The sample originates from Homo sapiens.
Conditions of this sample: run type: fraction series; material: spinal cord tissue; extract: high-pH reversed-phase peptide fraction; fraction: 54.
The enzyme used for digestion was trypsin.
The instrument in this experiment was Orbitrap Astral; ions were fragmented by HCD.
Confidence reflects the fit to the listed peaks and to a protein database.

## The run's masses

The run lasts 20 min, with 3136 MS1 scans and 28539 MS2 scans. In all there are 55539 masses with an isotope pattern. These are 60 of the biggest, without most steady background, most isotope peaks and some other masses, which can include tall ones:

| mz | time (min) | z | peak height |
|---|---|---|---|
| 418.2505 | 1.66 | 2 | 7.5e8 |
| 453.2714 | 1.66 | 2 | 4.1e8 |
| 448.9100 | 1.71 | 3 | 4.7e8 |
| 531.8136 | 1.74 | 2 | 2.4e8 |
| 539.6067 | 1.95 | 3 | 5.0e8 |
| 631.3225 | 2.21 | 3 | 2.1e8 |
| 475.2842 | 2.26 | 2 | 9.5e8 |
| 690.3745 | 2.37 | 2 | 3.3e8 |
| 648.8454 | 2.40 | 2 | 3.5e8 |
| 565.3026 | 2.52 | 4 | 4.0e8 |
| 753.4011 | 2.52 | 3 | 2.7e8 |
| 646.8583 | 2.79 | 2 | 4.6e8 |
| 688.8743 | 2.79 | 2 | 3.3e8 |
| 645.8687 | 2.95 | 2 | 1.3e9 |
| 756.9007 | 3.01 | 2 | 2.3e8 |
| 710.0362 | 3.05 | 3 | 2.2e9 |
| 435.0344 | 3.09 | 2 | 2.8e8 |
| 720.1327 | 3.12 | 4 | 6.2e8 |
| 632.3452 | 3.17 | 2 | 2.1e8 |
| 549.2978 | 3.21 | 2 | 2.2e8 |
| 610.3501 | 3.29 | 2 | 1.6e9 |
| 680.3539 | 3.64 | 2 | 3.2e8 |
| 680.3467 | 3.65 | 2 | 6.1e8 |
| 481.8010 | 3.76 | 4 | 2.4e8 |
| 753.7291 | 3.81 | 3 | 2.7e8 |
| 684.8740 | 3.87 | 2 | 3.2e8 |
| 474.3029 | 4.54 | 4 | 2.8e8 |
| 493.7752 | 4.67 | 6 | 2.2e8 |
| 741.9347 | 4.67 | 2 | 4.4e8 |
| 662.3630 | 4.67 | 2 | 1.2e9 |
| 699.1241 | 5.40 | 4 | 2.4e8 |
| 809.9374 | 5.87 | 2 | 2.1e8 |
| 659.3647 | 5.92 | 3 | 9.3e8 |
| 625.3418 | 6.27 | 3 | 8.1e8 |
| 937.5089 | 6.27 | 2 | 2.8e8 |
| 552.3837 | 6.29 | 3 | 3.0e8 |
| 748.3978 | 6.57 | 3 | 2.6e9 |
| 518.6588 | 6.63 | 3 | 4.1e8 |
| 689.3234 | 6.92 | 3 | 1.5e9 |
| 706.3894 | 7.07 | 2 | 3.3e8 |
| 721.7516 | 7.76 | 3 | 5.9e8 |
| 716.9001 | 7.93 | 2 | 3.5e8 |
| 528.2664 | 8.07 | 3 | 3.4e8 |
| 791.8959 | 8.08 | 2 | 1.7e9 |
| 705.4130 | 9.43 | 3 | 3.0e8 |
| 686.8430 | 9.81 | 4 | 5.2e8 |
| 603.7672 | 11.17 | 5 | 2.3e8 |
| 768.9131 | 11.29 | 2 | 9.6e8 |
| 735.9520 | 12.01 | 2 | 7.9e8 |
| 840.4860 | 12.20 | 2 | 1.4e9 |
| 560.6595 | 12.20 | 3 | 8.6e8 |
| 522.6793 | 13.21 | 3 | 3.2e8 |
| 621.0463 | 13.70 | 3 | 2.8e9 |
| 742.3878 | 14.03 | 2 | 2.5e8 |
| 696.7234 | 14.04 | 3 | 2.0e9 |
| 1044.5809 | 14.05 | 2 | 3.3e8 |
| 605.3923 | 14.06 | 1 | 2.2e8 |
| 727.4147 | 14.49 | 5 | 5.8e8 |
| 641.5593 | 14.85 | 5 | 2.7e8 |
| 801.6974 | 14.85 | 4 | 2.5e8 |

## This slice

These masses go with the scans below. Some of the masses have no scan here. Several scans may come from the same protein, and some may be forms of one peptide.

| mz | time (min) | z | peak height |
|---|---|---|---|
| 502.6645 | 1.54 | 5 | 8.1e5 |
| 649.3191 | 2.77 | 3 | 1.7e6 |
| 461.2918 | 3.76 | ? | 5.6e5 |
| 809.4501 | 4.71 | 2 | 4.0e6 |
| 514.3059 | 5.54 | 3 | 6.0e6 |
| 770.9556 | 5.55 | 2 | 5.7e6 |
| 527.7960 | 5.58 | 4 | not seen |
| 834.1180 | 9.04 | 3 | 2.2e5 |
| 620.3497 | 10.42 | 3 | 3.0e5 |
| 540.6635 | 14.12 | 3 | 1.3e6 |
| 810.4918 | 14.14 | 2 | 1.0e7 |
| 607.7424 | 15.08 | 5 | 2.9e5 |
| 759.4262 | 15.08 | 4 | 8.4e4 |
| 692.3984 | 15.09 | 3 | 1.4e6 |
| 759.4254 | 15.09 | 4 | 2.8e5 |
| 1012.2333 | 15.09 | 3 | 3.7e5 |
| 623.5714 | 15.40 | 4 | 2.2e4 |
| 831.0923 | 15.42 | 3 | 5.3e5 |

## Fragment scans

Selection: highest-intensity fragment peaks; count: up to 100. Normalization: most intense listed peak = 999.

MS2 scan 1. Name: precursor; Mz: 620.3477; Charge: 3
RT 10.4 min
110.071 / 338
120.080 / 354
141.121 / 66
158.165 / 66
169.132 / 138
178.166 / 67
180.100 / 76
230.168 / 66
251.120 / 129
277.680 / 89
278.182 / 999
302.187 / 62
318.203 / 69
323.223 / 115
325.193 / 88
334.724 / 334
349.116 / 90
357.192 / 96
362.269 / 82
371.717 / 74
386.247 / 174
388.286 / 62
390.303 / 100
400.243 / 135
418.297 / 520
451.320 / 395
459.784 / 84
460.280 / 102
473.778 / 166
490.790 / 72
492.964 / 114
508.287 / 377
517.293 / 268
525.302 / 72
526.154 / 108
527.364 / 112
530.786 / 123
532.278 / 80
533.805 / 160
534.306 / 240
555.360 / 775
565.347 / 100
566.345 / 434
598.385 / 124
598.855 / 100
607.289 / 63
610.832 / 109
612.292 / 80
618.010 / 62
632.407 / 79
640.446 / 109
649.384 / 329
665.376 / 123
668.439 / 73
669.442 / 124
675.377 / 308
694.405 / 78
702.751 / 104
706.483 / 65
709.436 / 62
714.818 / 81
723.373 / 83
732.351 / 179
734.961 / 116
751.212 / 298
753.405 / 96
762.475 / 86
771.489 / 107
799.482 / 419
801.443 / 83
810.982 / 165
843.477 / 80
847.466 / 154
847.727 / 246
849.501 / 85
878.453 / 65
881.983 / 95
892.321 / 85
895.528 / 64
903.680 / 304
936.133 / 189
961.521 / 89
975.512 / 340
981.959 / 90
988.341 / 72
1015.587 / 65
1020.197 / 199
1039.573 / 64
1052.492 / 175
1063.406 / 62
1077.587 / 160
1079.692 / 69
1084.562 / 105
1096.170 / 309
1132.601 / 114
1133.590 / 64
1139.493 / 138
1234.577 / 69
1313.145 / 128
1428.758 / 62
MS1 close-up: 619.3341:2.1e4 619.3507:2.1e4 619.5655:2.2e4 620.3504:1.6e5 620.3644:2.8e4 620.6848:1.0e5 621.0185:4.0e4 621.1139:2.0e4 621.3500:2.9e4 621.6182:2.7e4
Fragment ions: 451.320 -> y1, 566.345 -> y2, 357.192 -> y3(2+), 530.786 -> y6(2+), 418.297 -> b1, 555.360 -> b2, 278.182 -> b2(2+), 668.439 -> b3, 334.724 -> b3(2+), 799.482 -> b4, 400.243 -> b4(2+), 473.778 -> b5(2+), 517.293 -> b6(2+), 649.384 -> y3-CH4SO, 325.193 -> y3-CH4SO(2+), 849.501 -> y5-CH4SO, 508.287 -> b6-H2O(2+), 390.303 -> a1, 527.364 -> a2, 640.446 -> a3, 771.489 -> a4, 110.071 -> immonium H, 120.080 -> immonium F
Peptide: [TMTpro]-LHLMFSLM[Oxidation]DK[TMTpro] - high, 99%
Source protein: Cullin-5 (CUL5, Q93034)

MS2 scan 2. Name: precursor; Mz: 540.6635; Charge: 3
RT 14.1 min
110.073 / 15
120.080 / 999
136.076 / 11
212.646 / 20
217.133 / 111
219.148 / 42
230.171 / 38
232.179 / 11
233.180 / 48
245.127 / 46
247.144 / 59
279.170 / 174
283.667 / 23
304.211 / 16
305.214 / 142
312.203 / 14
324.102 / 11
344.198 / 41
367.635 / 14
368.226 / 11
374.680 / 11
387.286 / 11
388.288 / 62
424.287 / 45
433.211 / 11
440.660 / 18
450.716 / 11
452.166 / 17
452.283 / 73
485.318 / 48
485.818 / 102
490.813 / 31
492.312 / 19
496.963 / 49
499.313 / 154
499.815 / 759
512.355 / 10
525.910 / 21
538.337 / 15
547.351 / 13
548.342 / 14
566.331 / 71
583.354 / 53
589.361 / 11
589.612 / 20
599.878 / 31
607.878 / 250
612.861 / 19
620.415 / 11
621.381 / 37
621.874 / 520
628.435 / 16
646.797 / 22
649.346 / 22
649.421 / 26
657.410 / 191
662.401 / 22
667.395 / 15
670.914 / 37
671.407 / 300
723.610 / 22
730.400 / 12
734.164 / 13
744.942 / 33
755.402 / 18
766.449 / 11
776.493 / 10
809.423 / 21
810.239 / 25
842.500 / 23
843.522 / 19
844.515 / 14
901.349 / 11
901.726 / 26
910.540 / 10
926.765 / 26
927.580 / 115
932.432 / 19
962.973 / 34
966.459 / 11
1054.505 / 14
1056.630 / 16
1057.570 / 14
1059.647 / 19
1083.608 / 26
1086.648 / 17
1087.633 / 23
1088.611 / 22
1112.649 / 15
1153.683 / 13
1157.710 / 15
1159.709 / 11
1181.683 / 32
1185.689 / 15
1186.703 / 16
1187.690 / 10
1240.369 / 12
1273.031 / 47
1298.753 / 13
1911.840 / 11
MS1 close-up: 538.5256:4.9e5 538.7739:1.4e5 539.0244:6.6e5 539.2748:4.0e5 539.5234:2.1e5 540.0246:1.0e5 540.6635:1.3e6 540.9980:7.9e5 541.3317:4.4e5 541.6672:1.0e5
Fragment ions: 279.170 -> y2, 452.283 -> b1, 566.331 -> b2, 499.815 -> b3(2+), 548.342 -> b4(2+), 621.874 -> b5(2+), 671.407 -> b6(2+), 744.942 -> b7(2+), 490.813 -> b3-H2O(2+), 612.861 -> b5-H2O(2+), 662.401 -> b6-H2O(2+), 424.287 -> a1, 538.337 -> a2, 217.133 -> int(PF-CO), 219.148 -> int(FV-CO), 245.127 -> int(PF), 247.144 -> int(FV), 344.198 -> int(PFV), 547.351 -> int(NK[TMTpro]), 776.493 -> int(K[TMTpro]PFV), 120.080 -> immonium F, 305.214 -> whole tag
Peptide: [TMTpro]-FNK[TMTpro]PFVFL - high, 99%
Source protein: Alpha-1-antitrypsin (SERPINA1, P01009)

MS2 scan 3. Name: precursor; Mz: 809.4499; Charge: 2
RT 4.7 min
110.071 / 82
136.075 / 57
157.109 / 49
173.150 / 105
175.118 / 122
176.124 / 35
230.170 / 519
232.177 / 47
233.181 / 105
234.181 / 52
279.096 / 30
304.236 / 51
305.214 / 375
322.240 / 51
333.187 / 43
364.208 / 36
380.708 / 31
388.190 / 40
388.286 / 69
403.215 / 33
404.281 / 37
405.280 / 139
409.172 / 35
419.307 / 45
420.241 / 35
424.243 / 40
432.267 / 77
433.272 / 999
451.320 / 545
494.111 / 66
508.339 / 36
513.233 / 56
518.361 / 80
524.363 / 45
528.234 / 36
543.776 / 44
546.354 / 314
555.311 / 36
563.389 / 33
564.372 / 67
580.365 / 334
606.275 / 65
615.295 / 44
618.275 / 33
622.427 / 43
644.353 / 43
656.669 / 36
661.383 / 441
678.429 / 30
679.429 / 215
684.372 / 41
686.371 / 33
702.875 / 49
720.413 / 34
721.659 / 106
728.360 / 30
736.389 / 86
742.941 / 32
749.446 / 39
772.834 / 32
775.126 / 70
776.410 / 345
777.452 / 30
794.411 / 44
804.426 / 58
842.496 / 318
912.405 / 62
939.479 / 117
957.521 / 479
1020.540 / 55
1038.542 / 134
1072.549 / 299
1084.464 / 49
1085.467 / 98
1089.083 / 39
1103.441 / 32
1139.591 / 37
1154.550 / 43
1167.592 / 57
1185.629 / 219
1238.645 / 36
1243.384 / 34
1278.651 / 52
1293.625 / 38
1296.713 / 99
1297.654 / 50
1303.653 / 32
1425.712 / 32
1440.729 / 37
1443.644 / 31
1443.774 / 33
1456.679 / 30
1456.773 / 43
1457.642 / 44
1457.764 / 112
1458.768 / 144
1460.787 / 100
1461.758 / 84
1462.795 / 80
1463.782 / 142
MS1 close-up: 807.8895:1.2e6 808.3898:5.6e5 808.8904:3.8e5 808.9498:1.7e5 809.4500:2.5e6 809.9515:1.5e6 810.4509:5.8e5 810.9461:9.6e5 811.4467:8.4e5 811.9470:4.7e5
Fragment ions: 451.320 -> y1, 580.365 -> y2, 679.429 -> y3, 842.496 -> y4, 957.521 -> y5, 1072.549 -> y6, 1185.629 -> y7, 433.272 -> b1, 546.354 -> b2, 661.383 -> b3, 776.410 -> b4, 939.479 -> b5, 1038.542 -> b6, 1167.592 -> b7, 644.353 -> b3-NH3, 1020.540 -> b6-H2O, 405.280 -> a1, 518.361 -> a2, 1139.591 -> a7, 279.096 -> int(DY), 136.075 -> immonium Y, 305.214 -> whole tag
Peptide: [TMTpro]-QIN[Deamidated]DYVEK[TMTpro] - high, 99%
Source protein: Alpha-1-antitrypsin (SERPINA1, P01009)

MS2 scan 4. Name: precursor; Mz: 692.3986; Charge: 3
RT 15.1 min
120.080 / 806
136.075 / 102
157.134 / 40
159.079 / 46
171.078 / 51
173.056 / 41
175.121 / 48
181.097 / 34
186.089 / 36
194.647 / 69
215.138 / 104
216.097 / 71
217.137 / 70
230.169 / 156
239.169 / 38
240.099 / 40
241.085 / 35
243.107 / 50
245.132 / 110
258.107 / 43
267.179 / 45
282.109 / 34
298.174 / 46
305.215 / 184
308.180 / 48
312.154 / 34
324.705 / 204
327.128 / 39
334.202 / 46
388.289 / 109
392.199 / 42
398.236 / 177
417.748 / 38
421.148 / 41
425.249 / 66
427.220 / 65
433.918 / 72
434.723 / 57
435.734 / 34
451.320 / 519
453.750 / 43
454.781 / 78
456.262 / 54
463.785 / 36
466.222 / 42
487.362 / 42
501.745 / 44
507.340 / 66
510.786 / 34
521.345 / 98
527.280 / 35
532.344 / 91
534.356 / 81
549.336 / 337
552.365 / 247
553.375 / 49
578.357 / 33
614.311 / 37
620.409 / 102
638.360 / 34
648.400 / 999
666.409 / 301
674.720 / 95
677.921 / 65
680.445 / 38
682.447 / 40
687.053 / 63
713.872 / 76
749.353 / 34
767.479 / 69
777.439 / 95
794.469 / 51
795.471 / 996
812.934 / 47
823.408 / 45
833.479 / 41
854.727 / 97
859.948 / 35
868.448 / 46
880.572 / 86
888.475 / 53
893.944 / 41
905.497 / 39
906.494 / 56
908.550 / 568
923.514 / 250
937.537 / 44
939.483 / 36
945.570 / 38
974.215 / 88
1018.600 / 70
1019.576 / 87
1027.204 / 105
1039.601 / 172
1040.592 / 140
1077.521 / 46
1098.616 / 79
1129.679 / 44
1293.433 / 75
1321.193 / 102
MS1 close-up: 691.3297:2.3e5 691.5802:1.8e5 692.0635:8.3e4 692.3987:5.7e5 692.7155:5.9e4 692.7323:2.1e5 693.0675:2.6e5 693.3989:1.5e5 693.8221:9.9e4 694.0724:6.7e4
Fragment ions: 451.320 -> y1, 552.365 -> y2, 666.409 -> y3, 794.469 -> y4, 923.514 -> y5, 549.336 -> b2, 648.400 -> b3, 795.471 -> b4, 908.550 -> b5, 1039.601 -> b6, 534.356 -> y2-H2O, 324.705 -> y3-H2O(2+), 777.439 -> y4-NH3, 905.497 -> y5-H2O, 906.494 -> y5-NH3, 453.750 -> y5-NH3(2+), 1018.600 -> y6-H2O, 1019.576 -> y6-NH3, 521.345 -> a2, 620.409 -> a3, 767.479 -> a4, 216.097 -> int(NT), 217.137 -> int(LM-CO), 240.099 -> int(EQ-H2O), 243.107 -> int(QN), 245.132 -> int(LM), 258.107 -> int(EQ), 392.199 -> int(FLM), 120.080 -> immonium F, 305.215 -> whole tag
Peptide: [TMTpro]-PFVFLMIEQNTK[TMTpro] - high, 99%
Source protein: Alpha-1-antitrypsin (SERPINA1, P01009)

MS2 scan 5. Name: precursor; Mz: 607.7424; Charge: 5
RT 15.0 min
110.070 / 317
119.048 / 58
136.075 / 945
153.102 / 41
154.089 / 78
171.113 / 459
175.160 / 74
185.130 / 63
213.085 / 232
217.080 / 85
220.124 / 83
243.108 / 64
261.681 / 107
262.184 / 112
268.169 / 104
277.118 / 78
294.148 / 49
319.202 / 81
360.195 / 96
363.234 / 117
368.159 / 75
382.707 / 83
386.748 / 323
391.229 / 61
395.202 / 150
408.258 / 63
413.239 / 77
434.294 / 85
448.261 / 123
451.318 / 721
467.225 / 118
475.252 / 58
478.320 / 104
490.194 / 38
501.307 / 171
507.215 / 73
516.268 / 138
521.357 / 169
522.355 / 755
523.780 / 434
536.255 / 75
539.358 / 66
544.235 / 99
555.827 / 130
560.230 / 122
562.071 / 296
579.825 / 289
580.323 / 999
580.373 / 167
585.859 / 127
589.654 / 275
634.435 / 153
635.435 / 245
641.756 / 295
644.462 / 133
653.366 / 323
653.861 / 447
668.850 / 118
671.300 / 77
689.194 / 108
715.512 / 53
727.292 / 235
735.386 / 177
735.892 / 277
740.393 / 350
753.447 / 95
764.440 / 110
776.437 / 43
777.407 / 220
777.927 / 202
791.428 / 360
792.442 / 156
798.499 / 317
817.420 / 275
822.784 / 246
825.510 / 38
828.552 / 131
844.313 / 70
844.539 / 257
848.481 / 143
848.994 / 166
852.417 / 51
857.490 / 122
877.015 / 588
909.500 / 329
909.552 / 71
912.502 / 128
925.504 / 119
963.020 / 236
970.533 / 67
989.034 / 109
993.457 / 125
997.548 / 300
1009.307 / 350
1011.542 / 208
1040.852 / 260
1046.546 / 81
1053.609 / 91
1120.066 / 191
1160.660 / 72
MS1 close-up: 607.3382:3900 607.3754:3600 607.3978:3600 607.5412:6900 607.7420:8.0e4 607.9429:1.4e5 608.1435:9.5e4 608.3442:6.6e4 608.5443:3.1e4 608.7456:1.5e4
Fragment ions: 451.318 -> y1, 522.355 -> y2, 261.681 -> y2(2+), 635.435 -> y3, 798.499 -> y4, 555.827 -> y7(2+), 909.500 -> b5, 1046.546 -> b6, 523.780 -> b6(2+), 580.323 -> b7(2+), 653.861 -> b8(2+), 735.386 -> b9(2+), 848.481 -> b11(2+), 912.502 -> b12(2+), 963.020 -> b13(2+), 434.294 -> y1-NH3, 1011.542 -> b14-NH3(2+), 475.252 -> int(PTYL), 110.070 -> immonium H, 136.075 -> immonium Y, 735.892 -> b9(2+) M+1
Peptide: [TMTpro]-LEAYQHLFYLLQTNPTYLAK[TMTpro] - high, 99%
Source protein: Ras GTPase-activating-like protein IQGAP1 (IQGAP1, P46940)

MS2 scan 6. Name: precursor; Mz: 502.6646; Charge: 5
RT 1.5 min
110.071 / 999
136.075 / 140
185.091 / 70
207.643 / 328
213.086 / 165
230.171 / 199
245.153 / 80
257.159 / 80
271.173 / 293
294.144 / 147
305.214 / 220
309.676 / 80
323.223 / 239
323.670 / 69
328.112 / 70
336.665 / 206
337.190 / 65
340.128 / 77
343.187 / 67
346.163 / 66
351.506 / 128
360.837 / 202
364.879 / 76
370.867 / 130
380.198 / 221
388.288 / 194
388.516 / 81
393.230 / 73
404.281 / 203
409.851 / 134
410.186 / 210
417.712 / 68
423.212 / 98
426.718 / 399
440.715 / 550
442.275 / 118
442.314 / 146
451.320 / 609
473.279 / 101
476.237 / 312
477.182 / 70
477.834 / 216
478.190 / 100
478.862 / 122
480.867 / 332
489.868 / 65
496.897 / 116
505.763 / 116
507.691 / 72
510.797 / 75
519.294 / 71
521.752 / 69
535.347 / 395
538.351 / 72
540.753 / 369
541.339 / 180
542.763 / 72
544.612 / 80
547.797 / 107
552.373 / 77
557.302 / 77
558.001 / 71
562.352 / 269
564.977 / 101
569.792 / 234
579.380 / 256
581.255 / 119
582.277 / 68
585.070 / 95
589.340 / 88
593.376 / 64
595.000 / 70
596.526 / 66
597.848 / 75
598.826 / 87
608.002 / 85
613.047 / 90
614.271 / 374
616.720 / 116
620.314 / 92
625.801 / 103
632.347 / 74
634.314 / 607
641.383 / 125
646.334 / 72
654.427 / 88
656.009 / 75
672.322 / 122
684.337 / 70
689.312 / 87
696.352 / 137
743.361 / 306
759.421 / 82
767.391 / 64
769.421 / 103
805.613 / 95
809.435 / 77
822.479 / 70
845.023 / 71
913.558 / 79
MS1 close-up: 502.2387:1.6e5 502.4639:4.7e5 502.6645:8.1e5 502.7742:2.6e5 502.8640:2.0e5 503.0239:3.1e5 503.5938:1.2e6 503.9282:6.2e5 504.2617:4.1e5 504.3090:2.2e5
Fragment ions: 451.320 -> y1, 442.314 -> y2(2+), 477.834 -> y3(2+), 535.347 -> y4(2+), 641.383 -> y6(2+), 442.275 -> b1, 557.302 -> b2, 672.322 -> b3, 336.665 -> b3(2+), 743.361 -> b4, 440.715 -> b5(2+), 294.144 -> b5(3+), 476.237 -> b6(2+), 540.753 -> b7(2+), 360.837 -> b7(3+), 614.271 -> b8(2+), 409.851 -> b8(3+), 328.112 -> int(PDD), 110.071 -> immonium H, 305.214 -> whole tag, 410.186 -> b8(3+) M+1
Peptide: [TMTpro]-HDDAHAEM[Oxidation]PDDAK[TMTpro]K[TMTpro] picked at isotope +1 - high, 99%
Source protein: Nucleosome assembly protein 1-like 5 (NAP1L5, Q96NT1)

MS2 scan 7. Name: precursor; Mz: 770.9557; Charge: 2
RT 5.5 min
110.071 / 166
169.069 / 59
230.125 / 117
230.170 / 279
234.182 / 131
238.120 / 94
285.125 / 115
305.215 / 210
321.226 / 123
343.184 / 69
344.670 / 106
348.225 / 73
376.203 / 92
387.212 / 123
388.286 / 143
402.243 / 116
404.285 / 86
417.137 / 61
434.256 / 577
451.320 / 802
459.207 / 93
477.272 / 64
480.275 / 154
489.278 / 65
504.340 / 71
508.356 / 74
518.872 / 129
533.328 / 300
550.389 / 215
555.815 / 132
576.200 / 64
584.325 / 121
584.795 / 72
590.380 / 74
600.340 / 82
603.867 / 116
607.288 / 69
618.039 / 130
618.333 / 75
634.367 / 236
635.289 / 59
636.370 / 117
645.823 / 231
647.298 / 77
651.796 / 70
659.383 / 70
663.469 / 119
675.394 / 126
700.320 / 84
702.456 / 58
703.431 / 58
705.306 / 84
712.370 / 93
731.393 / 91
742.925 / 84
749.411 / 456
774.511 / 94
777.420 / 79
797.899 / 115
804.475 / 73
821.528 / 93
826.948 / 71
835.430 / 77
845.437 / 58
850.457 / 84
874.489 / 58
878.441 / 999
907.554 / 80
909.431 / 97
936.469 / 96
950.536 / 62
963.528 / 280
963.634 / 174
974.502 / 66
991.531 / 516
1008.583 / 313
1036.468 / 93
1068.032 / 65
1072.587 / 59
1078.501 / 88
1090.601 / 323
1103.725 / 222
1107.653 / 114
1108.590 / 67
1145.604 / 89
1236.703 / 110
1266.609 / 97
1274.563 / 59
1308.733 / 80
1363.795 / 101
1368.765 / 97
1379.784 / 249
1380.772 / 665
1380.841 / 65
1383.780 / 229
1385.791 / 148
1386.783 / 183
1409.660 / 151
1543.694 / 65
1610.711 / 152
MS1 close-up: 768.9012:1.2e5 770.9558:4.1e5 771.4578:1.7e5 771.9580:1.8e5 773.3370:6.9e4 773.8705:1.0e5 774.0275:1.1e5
Fragment ions: 451.320 -> y1, 550.389 -> y2, 663.469 -> y3, 907.554 -> y5, 1008.583 -> y6, 1107.653 -> y7, 434.256 -> b1, 533.328 -> b2, 634.367 -> b3, 749.411 -> b4, 878.441 -> b5, 991.531 -> b6, 1090.601 -> b7, 774.511 -> y4-H2O, 731.393 -> b4-H2O, 1072.587 -> b7-H2O, 963.528 -> a6, 459.207 -> int(TDEI), 305.215 -> whole tag
Peptide: [TMTpro]-EVTDEIVK[TMTpro] - high, 99%
Source protein: Tryptophan--tRNA ligase, cytoplasmic (WARS1, P23381)

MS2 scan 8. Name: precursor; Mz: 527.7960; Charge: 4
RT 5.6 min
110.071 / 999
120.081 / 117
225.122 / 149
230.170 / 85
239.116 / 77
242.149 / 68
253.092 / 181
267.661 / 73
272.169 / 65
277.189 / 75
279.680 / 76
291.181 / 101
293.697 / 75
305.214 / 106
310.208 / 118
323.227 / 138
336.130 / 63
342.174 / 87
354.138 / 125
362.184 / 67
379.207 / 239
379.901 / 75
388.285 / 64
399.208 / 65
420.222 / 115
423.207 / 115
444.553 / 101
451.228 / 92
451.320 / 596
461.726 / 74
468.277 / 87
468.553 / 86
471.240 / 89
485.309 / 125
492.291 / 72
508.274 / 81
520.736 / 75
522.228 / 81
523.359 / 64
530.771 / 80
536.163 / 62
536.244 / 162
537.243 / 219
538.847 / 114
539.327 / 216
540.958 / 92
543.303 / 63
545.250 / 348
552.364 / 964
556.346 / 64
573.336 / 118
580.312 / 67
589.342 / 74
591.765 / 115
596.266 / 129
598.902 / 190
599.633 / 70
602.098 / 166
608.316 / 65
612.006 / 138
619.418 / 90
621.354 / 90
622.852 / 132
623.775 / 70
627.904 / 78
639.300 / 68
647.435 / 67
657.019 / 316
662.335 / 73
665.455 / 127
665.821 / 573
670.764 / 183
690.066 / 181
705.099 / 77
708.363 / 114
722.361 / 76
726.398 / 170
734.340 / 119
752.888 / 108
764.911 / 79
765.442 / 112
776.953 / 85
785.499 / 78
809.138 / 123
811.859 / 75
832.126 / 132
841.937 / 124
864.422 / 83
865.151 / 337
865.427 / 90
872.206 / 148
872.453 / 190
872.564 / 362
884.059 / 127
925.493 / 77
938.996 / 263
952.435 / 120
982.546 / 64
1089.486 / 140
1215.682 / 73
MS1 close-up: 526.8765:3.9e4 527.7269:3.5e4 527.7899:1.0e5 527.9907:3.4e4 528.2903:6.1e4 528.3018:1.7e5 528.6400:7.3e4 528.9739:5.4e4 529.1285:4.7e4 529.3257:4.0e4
Fragment ions: 451.320 -> y1, 552.364 -> y2, 665.455 -> y3, 242.149 -> b2, 379.207 -> b3, 492.291 -> b4, 864.422 -> b7, 608.316 -> b10(2+), 665.821 -> b11(2+), 722.361 -> b12(2+), 647.435 -> y3-H2O, 925.493 -> y13-NH3(2+), 225.122 -> b2-NH3, 362.184 -> b3-NH3, 530.771 -> b9-H2O(2+), 336.130 -> int(THD-H2O), 354.138 -> int(THD), 110.071 -> immonium H, 305.214 -> whole tag, 865.427 -> b7 M+1
Peptide: LQHLENELTHDIITK[TMTpro] - high, 99%
Source protein: Alpha-1-antitrypsin (SERPINA1, P01009)

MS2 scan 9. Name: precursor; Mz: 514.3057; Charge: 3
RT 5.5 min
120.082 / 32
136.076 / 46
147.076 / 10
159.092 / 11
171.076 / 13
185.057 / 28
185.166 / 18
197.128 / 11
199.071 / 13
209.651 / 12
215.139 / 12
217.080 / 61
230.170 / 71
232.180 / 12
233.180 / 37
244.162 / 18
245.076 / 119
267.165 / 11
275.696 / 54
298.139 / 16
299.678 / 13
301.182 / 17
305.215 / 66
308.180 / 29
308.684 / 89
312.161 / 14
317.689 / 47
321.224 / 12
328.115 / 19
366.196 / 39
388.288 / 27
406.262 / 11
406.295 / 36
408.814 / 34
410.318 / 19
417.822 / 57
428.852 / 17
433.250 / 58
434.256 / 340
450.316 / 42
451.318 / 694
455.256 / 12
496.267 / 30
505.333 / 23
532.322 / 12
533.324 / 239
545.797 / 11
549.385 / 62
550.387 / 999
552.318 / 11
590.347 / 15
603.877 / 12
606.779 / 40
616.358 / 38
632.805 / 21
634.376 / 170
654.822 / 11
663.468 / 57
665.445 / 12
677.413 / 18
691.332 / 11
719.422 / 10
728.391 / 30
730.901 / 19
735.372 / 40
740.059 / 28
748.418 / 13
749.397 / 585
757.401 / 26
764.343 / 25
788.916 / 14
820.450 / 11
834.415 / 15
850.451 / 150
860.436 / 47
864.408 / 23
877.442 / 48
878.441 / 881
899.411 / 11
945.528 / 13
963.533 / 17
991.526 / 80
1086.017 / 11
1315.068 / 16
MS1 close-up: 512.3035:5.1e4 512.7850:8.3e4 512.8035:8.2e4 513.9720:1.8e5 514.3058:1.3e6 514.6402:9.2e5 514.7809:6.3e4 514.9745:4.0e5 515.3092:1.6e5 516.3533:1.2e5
The same neutral mass as scan 7, in a different charge state and at about the same time. Shared peaks include scan 7's b2, b3, b4, b5, b6, y1, y2 and y3.
Fragment ions: 451.318 -> y1, 550.387 -> y2, 275.696 -> y2(2+), 663.468 -> y3, 434.256 -> b1, 533.324 -> b2, 634.376 -> b3, 749.397 -> b4, 878.441 -> b5, 991.526 -> b6, 616.358 -> b3-H2O, 860.436 -> b5-H2O, 406.262 -> a1, 505.333 -> a2, 850.451 -> a5, 963.533 -> a6, 199.071 -> int(TD-H2O), 217.080 -> int(TD), 245.076 -> int(DE), 305.215 -> whole tag
Peptide: [TMTpro]-EVTDEIVK[TMTpro] - high, 99%
Source protein: Tryptophan--tRNA ligase, cytoplasmic (WARS1, P23381)

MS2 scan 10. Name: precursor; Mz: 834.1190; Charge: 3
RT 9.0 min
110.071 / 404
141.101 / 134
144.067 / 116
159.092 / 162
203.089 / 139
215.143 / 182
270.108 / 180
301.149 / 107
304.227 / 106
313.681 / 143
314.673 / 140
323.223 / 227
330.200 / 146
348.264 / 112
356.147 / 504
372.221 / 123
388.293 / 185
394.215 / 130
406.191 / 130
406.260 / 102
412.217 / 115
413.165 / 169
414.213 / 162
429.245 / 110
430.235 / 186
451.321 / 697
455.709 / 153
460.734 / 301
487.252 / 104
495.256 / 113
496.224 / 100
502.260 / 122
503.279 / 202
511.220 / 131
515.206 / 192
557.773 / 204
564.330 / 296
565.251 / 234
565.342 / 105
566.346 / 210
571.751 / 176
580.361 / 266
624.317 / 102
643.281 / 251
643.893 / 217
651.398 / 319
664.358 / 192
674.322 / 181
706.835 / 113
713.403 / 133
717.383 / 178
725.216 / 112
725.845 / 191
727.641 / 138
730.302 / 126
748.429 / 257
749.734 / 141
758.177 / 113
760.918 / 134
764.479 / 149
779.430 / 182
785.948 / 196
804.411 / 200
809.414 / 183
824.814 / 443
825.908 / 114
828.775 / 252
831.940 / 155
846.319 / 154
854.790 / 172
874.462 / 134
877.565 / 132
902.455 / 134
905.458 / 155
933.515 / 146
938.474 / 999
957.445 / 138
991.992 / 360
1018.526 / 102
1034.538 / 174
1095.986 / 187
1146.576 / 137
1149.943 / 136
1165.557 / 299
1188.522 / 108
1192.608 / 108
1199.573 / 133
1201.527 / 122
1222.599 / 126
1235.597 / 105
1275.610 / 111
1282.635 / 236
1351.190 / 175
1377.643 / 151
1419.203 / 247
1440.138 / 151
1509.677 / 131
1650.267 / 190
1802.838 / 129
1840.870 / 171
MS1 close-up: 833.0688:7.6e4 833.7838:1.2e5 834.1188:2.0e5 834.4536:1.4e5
Fragment ions: 451.321 -> y1, 580.361 -> y2, 651.398 -> y3, 764.479 -> y4, 877.565 -> y5, 406.260 -> b1, 564.330 -> b3, 938.474 -> b7, 1275.610 -> b10-H2O
Peptide: [TMTpro]-TSAGTTDPEEATRLLAEK[TMTpro] picked at isotope +2 - fairly high, 85%
Source protein: Ensconsin (MAP7, Q14244)

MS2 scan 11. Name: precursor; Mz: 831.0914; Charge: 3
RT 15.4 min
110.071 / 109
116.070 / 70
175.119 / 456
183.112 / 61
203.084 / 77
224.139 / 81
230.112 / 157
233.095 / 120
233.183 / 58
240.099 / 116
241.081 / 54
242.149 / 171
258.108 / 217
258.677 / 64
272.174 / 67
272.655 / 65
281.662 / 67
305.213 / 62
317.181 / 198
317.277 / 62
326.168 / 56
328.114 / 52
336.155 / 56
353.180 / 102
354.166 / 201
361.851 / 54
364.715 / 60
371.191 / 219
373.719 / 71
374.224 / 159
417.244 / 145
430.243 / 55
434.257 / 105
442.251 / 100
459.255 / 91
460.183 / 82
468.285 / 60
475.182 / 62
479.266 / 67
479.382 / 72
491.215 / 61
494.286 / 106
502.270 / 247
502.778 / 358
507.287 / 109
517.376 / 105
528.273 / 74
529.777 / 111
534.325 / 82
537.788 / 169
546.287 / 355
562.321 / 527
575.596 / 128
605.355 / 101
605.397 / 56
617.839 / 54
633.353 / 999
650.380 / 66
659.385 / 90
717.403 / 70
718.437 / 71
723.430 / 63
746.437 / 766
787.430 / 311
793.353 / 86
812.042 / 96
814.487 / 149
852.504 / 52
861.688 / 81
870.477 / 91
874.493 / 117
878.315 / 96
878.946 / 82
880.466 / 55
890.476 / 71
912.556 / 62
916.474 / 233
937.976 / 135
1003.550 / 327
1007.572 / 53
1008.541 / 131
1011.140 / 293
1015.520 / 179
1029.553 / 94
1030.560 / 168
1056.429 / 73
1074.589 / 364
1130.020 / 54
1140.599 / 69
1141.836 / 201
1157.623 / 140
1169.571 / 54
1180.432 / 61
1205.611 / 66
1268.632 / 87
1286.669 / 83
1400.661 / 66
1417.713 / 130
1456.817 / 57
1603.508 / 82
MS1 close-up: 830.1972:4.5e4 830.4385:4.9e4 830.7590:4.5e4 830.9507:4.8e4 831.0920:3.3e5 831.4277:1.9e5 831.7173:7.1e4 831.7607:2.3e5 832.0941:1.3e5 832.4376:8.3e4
Fragment ions: 175.119 -> y1, 417.244 -> y3, 546.287 -> y4, 659.385 -> y5, 787.430 -> y6, 916.474 -> y7, 1029.553 -> y8, 1157.623 -> y9, 1286.669 -> y10, 1417.713 -> y11, 434.257 -> b1, 562.321 -> b2, 633.353 -> b3, 746.437 -> b4, 874.493 -> b5, 1003.550 -> b6, 1074.589 -> b7, 1205.611 -> b8, 528.273 -> y4-H2O, 1140.599 -> y9-NH3, 1268.632 -> y10-H2O, 1400.661 -> y11-NH3, 534.325 -> a2, 605.355 -> a3, 718.437 -> a4, 203.084 -> int(AM), 230.112 -> int(QE-CO), 240.099 -> int(QE-H2O), 242.149 -> int(LQ), 258.108 -> int(QE), 353.180 -> int(LQE-H2O), 371.191 -> int(LQE), 460.183 -> int(QEAM), 305.213 -> whole tag
Peptide: [TMTpro]-EQALQEAMEQLEQLELER - high, 99%
Source protein: Switch-associated protein 70 (SWAP70, Q9UH65)

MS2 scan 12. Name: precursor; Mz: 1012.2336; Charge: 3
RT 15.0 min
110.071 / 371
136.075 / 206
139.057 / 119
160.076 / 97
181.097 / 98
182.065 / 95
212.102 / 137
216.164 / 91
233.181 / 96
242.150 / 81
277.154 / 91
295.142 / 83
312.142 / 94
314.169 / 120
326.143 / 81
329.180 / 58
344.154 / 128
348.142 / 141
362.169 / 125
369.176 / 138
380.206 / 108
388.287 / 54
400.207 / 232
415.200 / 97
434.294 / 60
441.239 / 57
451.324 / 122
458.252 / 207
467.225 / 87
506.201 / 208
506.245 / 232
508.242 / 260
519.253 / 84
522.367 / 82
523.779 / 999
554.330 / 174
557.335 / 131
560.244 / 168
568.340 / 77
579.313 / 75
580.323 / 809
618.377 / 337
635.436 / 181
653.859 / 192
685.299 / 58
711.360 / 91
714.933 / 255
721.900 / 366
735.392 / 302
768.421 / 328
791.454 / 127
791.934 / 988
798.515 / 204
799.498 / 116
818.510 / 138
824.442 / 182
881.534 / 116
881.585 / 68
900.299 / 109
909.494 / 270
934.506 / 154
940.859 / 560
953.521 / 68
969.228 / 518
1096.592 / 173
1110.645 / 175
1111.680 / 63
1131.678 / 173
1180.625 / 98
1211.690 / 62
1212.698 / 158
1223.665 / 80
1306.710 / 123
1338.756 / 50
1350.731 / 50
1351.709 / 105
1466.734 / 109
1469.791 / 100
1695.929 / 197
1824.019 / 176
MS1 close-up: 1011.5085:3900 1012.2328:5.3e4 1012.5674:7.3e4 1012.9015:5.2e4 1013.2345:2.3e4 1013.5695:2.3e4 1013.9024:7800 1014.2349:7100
Same neutral mass as scan 5, at another charge and at about the same time. Recurring here: that scan's b6(2+), b7(2+), b8(2+), b9(2+), y1, y2, y3 and y4.
Fragment ions: 451.324 -> y1, 522.367 -> y2, 635.436 -> y3, 798.515 -> y4, 1110.645 -> y7, 1211.690 -> y8, 618.377 -> b3, 909.494 -> b5, 523.779 -> b6(2+), 580.323 -> b7(2+), 1306.710 -> b8, 653.859 -> b8(2+), 1469.791 -> b9, 735.392 -> b9(2+), 791.934 -> b10(2+), 1695.929 -> b11, 1824.019 -> b12, 434.294 -> y1-NH3, 881.534 -> y5-H2O, 212.102 -> int(NP), 242.150 -> int(LQ), 277.154 -> int(YL), 326.143 -> int(QTN-H2O), 344.154 -> int(QTN), 362.169 -> int(PTY), 110.071 -> immonium H, 136.075 -> immonium Y
Peptide: [TMTpro]-LEAYQHLFYLLQTNPTYLAK[TMTpro] - high, 99%
Source protein: Ras GTPase-activating-like protein IQGAP1 (IQGAP1, P46940)

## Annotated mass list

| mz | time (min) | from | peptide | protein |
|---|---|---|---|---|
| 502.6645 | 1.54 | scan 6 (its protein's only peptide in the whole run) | [TMTpro]-HDDAHAEM[Oxidation]PDDAK[TMTpro]K[TMTpro] picked at isotope +1 | NAP1L5 (rests on one peptide) |
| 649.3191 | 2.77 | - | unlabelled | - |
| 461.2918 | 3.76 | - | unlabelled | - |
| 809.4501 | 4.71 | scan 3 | [TMTpro]-QIN[Deamidated]DYVEK[TMTpro] | SERPINA1 |
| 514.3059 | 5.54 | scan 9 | [TMTpro]-EVTDEIVK[TMTpro] | WARS1 |
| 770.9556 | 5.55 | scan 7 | [TMTpro]-EVTDEIVK[TMTpro] | WARS1 |
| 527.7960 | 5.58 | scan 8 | LQHLENELTHDIITK[TMTpro] | SERPINA1 |
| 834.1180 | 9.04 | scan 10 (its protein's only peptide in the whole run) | [TMTpro]-TSAGTTDPEEATRLLAEK[TMTpro] picked at isotope +2 | MAP7 (rests on one peptide) |
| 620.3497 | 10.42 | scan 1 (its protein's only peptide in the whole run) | [TMTpro]-LHLMFSLM[Oxidation]DK[TMTpro] | CUL5 (rests on one peptide) |
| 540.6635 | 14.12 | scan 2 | [TMTpro]-FNK[TMTpro]PFVFL | SERPINA1 |
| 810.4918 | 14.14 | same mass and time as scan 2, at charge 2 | [TMTpro]-FNK[TMTpro]PFVFL | SERPINA1 |
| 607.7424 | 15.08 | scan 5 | [TMTpro]-LEAYQHLFYLLQTNPTYLAK[TMTpro] | IQGAP1 |
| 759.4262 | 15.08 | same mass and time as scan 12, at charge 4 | [TMTpro]-LEAYQHLFYLLQTNPTYLAK[TMTpro] | IQGAP1 |
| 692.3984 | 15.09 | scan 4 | [TMTpro]-PFVFLMIEQNTK[TMTpro] | SERPINA1 |
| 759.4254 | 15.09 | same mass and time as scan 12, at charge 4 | [TMTpro]-LEAYQHLFYLLQTNPTYLAK[TMTpro] | IQGAP1 |
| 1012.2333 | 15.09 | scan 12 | [TMTpro]-LEAYQHLFYLLQTNPTYLAK[TMTpro] | IQGAP1 |
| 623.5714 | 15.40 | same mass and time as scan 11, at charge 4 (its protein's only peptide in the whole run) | [TMTpro]-EQALQEAMEQLEQLELER | SWAP70 (rests on one peptide) |
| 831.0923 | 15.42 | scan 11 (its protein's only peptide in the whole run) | [TMTpro]-EQALQEAMEQLEQLELER | SWAP70 (rests on one peptide) |

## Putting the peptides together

- Scans 2, 3, 4 and 8: 4 peptides of Alpha-1-antitrypsin (SERPINA1, P01009). These scans cover residues 180-187, 284-298 and 390-404 of its 418 residues.